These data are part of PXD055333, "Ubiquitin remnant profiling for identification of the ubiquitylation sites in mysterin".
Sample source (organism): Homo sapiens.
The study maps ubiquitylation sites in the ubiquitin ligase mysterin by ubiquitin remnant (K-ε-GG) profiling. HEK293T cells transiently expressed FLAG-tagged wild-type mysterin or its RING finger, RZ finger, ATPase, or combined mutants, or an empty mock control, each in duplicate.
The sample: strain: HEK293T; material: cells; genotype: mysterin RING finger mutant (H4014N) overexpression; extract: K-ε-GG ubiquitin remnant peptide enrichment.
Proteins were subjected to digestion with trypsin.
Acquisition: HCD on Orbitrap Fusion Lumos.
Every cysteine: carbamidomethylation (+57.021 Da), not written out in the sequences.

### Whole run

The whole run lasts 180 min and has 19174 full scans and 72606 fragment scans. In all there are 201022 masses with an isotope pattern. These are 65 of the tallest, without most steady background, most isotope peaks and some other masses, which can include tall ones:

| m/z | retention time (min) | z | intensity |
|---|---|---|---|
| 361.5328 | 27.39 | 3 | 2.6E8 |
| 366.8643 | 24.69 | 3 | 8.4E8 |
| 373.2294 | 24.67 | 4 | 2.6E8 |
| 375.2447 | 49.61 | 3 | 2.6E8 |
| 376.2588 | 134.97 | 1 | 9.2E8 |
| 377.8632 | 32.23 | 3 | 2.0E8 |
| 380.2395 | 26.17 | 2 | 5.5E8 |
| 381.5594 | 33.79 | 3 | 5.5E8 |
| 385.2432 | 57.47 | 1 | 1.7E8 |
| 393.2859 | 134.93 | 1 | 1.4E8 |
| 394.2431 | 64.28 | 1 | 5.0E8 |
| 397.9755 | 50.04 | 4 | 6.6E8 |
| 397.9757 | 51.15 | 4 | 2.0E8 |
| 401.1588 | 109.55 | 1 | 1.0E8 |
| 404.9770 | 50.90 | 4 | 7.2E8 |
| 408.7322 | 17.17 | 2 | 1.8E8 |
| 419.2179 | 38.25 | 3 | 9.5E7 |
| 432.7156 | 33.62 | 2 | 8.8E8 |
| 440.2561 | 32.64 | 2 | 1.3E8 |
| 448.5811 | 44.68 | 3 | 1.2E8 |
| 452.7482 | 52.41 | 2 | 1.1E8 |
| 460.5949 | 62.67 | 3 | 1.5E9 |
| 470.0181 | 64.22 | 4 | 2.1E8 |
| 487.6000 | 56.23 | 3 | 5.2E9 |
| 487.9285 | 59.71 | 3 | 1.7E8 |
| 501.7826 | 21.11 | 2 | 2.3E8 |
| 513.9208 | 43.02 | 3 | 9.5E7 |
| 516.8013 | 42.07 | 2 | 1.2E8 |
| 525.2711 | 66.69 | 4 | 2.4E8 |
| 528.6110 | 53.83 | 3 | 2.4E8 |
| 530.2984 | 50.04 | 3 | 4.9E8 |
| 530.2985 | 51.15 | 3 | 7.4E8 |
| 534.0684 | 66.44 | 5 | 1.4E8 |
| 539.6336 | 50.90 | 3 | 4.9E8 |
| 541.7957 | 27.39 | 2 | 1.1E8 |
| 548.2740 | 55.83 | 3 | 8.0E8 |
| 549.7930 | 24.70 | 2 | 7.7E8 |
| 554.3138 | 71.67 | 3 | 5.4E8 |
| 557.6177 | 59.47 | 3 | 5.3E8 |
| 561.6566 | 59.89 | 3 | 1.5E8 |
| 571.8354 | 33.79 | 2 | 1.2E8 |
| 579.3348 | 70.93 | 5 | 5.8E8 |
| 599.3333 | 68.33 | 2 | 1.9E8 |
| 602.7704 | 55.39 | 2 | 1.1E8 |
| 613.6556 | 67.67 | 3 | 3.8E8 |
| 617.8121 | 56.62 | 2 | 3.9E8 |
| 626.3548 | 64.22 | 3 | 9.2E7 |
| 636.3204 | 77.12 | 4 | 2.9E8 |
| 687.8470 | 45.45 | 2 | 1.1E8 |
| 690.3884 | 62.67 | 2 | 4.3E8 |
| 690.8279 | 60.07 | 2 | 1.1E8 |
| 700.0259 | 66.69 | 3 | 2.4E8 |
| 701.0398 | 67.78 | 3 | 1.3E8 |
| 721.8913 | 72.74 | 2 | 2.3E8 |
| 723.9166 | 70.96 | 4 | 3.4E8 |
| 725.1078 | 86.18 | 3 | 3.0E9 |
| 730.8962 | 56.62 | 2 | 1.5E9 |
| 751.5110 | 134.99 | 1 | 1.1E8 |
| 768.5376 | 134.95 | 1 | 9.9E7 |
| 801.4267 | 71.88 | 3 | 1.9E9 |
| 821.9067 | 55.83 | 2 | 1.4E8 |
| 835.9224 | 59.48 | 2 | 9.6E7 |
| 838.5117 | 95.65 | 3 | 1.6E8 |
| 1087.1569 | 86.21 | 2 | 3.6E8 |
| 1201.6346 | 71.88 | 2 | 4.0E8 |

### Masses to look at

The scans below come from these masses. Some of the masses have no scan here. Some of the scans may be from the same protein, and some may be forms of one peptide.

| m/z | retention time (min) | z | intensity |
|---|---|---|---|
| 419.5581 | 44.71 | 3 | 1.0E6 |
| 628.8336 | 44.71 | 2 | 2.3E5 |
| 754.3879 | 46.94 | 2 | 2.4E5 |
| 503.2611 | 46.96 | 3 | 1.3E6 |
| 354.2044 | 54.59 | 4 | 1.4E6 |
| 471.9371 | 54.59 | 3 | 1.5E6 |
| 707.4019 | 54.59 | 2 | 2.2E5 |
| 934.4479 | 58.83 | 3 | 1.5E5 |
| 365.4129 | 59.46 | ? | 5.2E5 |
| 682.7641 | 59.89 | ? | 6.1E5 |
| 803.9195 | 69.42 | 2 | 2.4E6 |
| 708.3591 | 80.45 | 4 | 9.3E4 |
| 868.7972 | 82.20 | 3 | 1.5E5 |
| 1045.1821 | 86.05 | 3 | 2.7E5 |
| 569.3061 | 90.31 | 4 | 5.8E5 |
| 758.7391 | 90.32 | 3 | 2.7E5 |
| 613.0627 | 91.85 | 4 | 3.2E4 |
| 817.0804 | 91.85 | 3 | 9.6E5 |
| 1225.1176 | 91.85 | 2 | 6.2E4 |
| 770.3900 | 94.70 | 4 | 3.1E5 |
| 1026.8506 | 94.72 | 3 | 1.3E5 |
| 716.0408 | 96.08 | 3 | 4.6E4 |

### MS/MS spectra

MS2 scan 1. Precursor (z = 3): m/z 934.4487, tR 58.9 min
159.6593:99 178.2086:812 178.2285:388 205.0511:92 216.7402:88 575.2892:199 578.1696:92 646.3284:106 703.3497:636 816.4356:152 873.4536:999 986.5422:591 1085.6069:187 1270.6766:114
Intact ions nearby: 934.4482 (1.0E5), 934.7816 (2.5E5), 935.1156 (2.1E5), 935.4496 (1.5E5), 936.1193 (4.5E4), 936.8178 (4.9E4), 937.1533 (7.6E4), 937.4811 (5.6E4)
Putative peptide: YTQSNSVCYAK[GG]N[Deamidated]GQVIGIGAGQQSR
Conf.: 70%
Alternatives: YTQSN[Deamidated]SVCYAK[GG]NGQVIGIGAGQQSR (15%)
Protein: Bifunctional purine biosynthesis protein ATIC (ATIC, P31939)
Fragment assignments (best match):
575.2892: y5
646.3284: y6
703.3497: y7
816.4356: y8
873.4536: y9
986.5422: y10
1085.6069: y11
1270.6766: y13

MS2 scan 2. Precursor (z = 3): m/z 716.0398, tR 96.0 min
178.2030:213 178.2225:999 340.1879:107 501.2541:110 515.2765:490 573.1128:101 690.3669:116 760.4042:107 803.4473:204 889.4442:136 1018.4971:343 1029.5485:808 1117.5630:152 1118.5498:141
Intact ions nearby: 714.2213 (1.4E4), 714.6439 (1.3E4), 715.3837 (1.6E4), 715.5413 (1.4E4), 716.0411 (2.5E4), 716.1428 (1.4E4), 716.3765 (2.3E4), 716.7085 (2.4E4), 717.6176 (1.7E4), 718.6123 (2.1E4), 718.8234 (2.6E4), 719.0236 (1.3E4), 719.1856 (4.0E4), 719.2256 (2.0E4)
Putative peptide: WK[GG]ALFEEVPELLTEAEK
Conf.: 90%
Protein: Bifunctional purine biosynthesis protein ATIC (ATIC, P31939)
Fragment assignments:
340.1879: int(PEL)
515.2765: y9^2
690.3669: y6
760.4042: b5
803.4473: y7
889.4442: b6
1018.4971: b7
1029.5485: y9
1117.5630: b8

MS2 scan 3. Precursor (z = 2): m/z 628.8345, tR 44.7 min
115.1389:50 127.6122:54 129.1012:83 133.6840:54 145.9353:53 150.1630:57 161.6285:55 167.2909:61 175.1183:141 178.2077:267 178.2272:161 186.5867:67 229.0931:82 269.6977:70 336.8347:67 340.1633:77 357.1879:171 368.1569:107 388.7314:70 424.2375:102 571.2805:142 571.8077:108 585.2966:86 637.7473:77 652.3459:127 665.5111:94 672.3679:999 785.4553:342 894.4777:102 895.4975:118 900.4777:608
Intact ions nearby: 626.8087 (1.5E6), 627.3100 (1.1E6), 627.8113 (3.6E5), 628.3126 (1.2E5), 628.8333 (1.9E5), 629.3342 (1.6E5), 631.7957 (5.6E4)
Putative peptide: NK[GG]DLPESALR
Conf.: 99%
Protein: Bifunctional purine biosynthesis protein ATIC (ATIC, P31939)
Fragment assignments:
175.1183: y1
340.1633: b2-17
357.1879: b2
571.8077: y9^2
585.2966: b4
672.3679: y6
785.4553: y7
900.4777: y8

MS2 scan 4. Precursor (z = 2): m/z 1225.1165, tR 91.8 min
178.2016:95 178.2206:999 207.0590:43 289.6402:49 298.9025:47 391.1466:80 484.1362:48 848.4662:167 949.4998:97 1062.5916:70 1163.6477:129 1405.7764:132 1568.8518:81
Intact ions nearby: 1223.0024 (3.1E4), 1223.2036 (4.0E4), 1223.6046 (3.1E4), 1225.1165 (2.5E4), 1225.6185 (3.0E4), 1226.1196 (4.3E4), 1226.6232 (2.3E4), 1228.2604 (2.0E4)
Putative peptide: VCMVYDLYK[GG]TLTPISAAYAR
Conf.: 90%
Protein: Bifunctional purine biosynthesis protein ATIC (ATIC, P31939)
Fragment assignments:
391.1466: b3
848.4662: y8
949.4998: y9
1062.5916: y10
1163.6477: y11
1405.7764: y12
1568.8518: y13

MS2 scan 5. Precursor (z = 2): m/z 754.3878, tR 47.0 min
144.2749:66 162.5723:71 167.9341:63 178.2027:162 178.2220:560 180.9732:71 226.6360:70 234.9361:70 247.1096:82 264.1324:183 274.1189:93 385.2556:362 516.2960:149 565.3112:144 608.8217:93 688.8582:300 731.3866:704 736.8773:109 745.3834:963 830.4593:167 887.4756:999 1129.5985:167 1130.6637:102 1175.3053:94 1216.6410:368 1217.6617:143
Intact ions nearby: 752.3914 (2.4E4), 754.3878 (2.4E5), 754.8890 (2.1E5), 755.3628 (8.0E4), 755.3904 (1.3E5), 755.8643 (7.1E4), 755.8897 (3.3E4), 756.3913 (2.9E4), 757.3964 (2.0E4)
Putative peptide: QYSK[GG]GVSQMPLR
Conf.: 99%
Protein: Bifunctional purine biosynthesis protein ATIC (ATIC, P31939)
Fragment assignments:
264.1324: a2
274.1189: b2-18
385.2556: y3
516.2960: y4
565.3112: y9^2
608.8217: y10^2
731.3866: y6
745.3834: prec-18^2
830.4593: y7
887.4756: y8
1216.6410: y10

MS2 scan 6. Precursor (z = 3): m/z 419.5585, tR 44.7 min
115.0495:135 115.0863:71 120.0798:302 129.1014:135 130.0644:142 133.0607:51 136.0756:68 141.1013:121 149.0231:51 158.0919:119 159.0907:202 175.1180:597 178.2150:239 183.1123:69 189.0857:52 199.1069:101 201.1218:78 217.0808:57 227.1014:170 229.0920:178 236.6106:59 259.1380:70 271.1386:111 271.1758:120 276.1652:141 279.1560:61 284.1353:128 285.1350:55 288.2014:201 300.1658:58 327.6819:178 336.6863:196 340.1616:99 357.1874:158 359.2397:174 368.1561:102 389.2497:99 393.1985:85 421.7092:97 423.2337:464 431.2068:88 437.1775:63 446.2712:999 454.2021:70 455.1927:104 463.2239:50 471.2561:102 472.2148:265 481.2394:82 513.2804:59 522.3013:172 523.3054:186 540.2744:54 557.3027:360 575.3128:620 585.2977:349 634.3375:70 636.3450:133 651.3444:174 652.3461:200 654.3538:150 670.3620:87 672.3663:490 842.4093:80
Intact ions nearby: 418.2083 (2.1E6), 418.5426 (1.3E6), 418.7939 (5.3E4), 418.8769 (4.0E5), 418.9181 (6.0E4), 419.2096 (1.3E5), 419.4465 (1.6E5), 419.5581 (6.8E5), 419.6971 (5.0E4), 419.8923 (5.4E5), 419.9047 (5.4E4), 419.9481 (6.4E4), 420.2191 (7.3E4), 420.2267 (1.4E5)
Same neutral mass as scan 3, at another charge and at about the same time. Recurring here: that scan's b2, b4, y1 and y6.
Putative peptide: NK[GG]DLPESALR
Conf.: 99%
Protein: Bifunctional purine biosynthesis protein ATIC (ATIC, P31939)
Fragment assignments:
158.0919: y1-17
175.1180: y1
189.0857: int(ES-28)
199.1069: int(PE-28)
217.0808: int(ES)
227.1014: int(PE)
236.6106: b3^2
271.1758: y2-17
279.1560: y5-18^2
288.2014: y2
327.6819: y6-18^2
336.6863: y6^2
340.1616: b2-17
357.1874: b2
359.2397: y3
446.2712: y4
454.2021: b3-18
471.2561: int(K[GG]DL)
472.2148: b3
557.3027: y5-18
575.3128: y5
585.2977: b4
654.3538: y6-18
672.3663: y6

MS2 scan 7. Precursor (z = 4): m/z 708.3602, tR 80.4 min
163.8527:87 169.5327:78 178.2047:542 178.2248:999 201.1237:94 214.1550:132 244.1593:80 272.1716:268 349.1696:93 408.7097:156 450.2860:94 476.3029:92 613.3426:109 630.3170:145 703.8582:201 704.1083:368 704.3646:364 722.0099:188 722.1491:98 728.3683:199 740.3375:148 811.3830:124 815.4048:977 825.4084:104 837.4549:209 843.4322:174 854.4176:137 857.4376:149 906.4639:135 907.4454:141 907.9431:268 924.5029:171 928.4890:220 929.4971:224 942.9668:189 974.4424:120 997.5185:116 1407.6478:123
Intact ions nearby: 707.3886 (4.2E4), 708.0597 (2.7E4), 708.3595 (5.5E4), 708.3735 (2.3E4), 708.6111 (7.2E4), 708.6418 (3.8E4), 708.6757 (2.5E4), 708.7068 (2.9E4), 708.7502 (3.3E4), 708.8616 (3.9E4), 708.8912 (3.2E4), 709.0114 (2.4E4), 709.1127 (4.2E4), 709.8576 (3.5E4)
Putative peptide: QLALK[GG]AFTHTAQYDEAISDYFRK
Conf.: 60%
Protein: Bifunctional purine biosynthesis protein ATIC (ATIC, P31939), if the peptide is right
Fragment assignments:
201.1237: int(IS)
214.1550: a2
450.2860: y3
613.3426: y4
630.3170: y20^4
703.8582: prec-18^4
704.1083: prec-17^4
704.3646: b12-17^2
728.3683: y5
815.4048: y6
843.4322: b14-17^2
907.4454: b15-18^2
907.9431: b15-17^2
928.4890: y7
929.4971: y7+i
942.9668: b16-18^2

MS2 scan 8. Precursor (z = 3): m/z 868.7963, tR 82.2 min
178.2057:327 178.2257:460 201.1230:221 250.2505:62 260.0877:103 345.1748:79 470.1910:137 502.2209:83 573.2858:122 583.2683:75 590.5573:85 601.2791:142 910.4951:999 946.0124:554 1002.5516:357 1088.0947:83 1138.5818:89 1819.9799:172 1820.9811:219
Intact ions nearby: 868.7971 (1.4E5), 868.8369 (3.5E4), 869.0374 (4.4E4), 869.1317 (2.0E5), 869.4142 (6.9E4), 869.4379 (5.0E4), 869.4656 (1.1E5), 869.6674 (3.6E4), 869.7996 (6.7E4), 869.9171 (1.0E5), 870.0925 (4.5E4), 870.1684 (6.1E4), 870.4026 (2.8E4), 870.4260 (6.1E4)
Putative peptide: EVSDGIIAPGYEEEALTILSKK[GG]K
Conf.: 25%
Alternatives: EVSDGIIAPGYEEEALTILSK[GG]KK (25%); EVSDGIIAPGYEEEALTILSKKK[GG] (10%)
The fragments leave the site open.
Protein: Bifunctional purine biosynthesis protein ATIC (ATIC, P31939), if the peptide is right
Fragment assignments (best match):
201.1230: a2
260.0877: int(SDG)
470.1910: b5-18
573.2858: a6
583.2683: b6-18
601.2791: b6
910.4951: y15^2
946.0124: y16^2
1002.5516: y17^2
1819.9799: y15
1820.9811: y15+i

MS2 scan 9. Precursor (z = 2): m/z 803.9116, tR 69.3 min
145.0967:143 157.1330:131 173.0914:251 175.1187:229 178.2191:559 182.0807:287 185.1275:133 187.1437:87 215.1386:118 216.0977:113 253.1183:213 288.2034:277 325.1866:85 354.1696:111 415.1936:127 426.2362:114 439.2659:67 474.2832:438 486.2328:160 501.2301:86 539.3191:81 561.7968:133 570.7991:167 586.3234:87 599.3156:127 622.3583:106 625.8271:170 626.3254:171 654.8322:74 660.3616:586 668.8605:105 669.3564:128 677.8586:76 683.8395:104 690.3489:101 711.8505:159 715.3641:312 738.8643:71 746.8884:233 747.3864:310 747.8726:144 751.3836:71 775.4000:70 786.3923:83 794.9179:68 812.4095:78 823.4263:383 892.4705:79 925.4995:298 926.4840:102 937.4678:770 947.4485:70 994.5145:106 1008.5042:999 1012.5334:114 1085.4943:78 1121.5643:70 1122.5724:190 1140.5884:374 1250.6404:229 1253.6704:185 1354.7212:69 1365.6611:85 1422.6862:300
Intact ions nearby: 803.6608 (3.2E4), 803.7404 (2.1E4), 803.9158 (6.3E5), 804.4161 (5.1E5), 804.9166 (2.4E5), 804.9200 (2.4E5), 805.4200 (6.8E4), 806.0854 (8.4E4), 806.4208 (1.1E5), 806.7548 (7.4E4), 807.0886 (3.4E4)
Putative peptide: LAGDK[GG]ANYWWLR
Conf.: 99%
Protein: Bifunctional purine biosynthesis protein ATIC (ATIC, P31939)
Fragment assignments:
157.1330: a2
175.1187: y1
185.1275: b2
288.2034: y2
415.1936: int(GDK[GG])
474.2832: y3
486.2328: int(AGDK[GG])
599.3156: b5
625.8271: y8^2
626.3254: y8^2+i
660.3616: y4
711.8505: y10^2
823.4263: y5
937.4678: y6
947.4485: b8
1008.5042: y7
1250.6404: y8
1365.6611: y9
1422.6862: y10

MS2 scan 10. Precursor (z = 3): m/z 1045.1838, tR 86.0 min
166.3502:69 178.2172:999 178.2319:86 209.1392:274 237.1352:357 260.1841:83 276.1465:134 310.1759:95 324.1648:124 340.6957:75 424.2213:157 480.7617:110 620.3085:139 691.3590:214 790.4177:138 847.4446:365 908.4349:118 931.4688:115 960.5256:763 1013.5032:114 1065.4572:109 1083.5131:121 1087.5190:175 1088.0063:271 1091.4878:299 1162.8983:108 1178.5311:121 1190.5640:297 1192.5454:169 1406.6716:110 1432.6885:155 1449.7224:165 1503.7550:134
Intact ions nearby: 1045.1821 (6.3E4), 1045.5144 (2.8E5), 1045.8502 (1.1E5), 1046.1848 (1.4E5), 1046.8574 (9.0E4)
Putative peptide: HVSPAGAAVGIPLSEDEAK[GG]VCMVYDLYK
Conf.: 90%
Protein: Bifunctional purine biosynthesis protein ATIC (ATIC, P31939)
Fragment assignments:
209.1392: a2
237.1352: b2
310.1759: y2
324.1648: b3
424.2213: b10^2
480.7617: b11^2
620.3085: b7
691.3590: b8
790.4177: b9
847.4446: b10
931.4688: y7
960.5256: b11
1013.5032: b20-17^2
1087.5190: y17^2
1091.4878: y8
1190.5640: y9
1432.6885: y10
1503.7550: y11

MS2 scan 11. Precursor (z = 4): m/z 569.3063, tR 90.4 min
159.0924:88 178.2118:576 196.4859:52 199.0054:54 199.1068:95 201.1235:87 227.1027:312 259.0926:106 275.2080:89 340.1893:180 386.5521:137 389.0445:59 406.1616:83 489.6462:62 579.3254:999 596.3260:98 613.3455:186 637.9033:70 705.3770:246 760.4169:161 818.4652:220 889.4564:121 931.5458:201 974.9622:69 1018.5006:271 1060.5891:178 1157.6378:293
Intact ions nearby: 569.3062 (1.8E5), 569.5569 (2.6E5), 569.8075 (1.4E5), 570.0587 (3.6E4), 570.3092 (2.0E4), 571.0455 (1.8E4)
Against scan 2, the neutral mass is about 128.10 Da heavier. The peaks in common include scan 2's b5, b6 and b7. Moved by the same mass, divided by the ion's charge: that scan's y6 to 818.4652 (y7 here), y7 to 931.5458 (y8 here), y9 to 1157.6378 (y10 here), y9^2 to 579.3254 (y10^2 here).
Putative peptide: WK[GG]ALFEEVPELLTEAEKK
Conf.: 99%
Protein: Bifunctional purine biosynthesis protein ATIC (ATIC, P31939)
Fragment assignments:
159.0924: W immonium
199.1068: int(PE-28)
227.1027: int(PE)
259.0926: int(EE)
275.2080: y2
340.1893: int(PEL)
386.5521: y10^3
406.1616: int(FEE)
579.3254: y10^2
613.3455: b4
705.3770: y6
760.4169: b5
818.4652: y7
889.4564: b6
931.5458: y8
1018.5006: b7
1060.5891: y9
1157.6378: y10

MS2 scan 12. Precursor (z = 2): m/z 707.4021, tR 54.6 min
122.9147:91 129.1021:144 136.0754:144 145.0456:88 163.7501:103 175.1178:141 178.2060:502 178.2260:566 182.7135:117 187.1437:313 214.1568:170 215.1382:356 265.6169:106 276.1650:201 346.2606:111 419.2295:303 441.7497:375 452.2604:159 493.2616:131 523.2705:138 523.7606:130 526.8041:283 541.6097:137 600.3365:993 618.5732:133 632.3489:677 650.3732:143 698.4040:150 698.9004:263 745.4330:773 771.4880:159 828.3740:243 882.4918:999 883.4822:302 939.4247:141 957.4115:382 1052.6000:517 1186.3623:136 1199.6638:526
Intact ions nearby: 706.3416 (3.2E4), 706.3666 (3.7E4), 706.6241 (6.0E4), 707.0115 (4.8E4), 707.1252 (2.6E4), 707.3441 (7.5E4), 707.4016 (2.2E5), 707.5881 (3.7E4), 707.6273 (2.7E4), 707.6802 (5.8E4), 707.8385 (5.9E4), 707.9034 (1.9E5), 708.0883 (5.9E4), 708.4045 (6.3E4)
Putative peptide: TLFGLHLSQK[GG]R
Conf.: 99%
Protein: Bifunctional purine biosynthesis protein ATIC (ATIC, P31939)
Fragment assignments:
175.1178: y1
187.1437: a2
215.1382: b2
419.2295: b4
441.7497: y6^2
526.8041: y8^2
600.3365: y9^2
632.3489: y4
698.4040: prec-18^2
745.4330: y5
882.4918: y6
1052.6000: y8
1199.6638: y9

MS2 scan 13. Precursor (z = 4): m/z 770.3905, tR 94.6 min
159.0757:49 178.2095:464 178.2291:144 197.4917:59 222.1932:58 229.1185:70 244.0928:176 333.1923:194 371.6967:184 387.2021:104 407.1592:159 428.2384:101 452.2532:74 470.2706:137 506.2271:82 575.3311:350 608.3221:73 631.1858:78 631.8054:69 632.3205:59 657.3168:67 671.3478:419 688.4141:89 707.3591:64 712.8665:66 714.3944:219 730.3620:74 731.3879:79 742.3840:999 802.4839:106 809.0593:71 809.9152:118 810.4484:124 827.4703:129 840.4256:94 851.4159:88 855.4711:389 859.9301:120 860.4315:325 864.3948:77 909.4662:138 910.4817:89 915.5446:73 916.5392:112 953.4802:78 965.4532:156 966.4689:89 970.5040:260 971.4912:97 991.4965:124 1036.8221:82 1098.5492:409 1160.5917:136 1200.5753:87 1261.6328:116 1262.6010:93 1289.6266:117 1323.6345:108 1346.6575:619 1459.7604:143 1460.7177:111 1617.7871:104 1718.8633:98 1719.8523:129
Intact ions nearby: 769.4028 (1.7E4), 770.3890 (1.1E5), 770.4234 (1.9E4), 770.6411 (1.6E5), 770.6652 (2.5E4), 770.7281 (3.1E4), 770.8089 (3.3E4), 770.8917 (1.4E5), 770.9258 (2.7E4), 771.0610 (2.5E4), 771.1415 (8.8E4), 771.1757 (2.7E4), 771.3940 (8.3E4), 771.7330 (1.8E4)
Putative peptide: RAEISNAIDQYVTGTIGEDEDLIK[GG]WK
Conf.: 99%
Protein: Bifunctional purine biosynthesis protein ATIC (ATIC, P31939)
Fragment assignments:
159.0757: int(TG)
229.1185: int(ID)
244.0928: int(DQ)
333.1923: y2
371.6967: b7^2
407.1592: int(DQY)
428.2384: b8^2
452.2532: b4-18
470.2706: b4
506.2271: int(DQYV)
575.3311: y3
671.3478: b6
688.4141: y4
714.3944: a7
730.3620: y11^2
742.3840: b7
827.4703: a8
851.4159: y14-17^2
855.4711: b8
859.9301: y14^2
909.4662: y15^2
916.5392: y6
953.4802: b9-17
970.5040: b9
1098.5492: b10
1160.5917: y8
1261.6328: b11
1289.6266: y9
1346.6575: y10
1459.7604: y11
1617.7871: y13
1718.8633: y14
1719.8523: y14+i

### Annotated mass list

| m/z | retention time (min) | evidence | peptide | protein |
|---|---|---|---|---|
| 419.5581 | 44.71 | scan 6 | NK[GG]DLPESALR | ATIC |
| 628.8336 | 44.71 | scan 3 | NK[GG]DLPESALR | ATIC |
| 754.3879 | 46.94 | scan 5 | QYSK[GG]GVSQMPLR | ATIC |
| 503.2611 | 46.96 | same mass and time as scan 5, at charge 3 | QYSK[GG]GVSQMPLR | ATIC |
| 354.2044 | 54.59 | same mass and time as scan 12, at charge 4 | TLFGLHLSQK[GG]R | ATIC |
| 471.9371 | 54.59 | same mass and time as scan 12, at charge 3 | TLFGLHLSQK[GG]R | ATIC |
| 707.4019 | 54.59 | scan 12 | TLFGLHLSQK[GG]R | ATIC |
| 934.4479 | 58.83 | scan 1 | YTQSNSVCYAK[GG]N[Deamidated]GQVIGIGAGQQSR (uncertain) | ATIC |
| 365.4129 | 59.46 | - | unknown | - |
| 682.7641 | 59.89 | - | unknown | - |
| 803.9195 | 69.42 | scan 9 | LAGDK[GG]ANYWWLR | ATIC |
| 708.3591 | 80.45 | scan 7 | QLALK[GG]AFTHTAQYDEAISDYFRK (uncertain) | ATIC, if the peptide is right |
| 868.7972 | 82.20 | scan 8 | EVSDGIIAPGYEEEALTILSKK[GG]K (only a guess) | ATIC, if the peptide is right |
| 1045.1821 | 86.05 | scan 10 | HVSPAGAAVGIPLSEDEAK[GG]VCMVYDLYK | ATIC |
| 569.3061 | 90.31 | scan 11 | WK[GG]ALFEEVPELLTEAEKK | ATIC |
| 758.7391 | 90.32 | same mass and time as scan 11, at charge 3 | WK[GG]ALFEEVPELLTEAEKK | ATIC |
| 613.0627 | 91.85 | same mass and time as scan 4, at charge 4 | VCMVYDLYK[GG]TLTPISAAYAR | ATIC |
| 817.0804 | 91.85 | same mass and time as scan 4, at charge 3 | VCMVYDLYK[GG]TLTPISAAYAR | ATIC |
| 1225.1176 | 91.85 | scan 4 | VCMVYDLYK[GG]TLTPISAAYAR | ATIC |
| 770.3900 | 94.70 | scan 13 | RAEISNAIDQYVTGTIGEDEDLIK[GG]WK | ATIC |
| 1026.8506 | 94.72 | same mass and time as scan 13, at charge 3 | RAEISNAIDQYVTGTIGEDEDLIK[GG]WK | ATIC |
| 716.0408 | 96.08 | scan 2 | WK[GG]ALFEEVPELLTEAEK | ATIC |

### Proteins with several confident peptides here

- Scans 1, 2, 3, 4, 5, 6, 9, 10, 11, 12 and 13: 10 peptides of Bifunctional purine biosynthesis protein ATIC (ATIC, P31939). These scans cover residues 196-207, 267-305, 380-390, 407-416, 427-451, 457-468 and 484-525 of its 592 residues. Scans 7 and 8 may belong here too.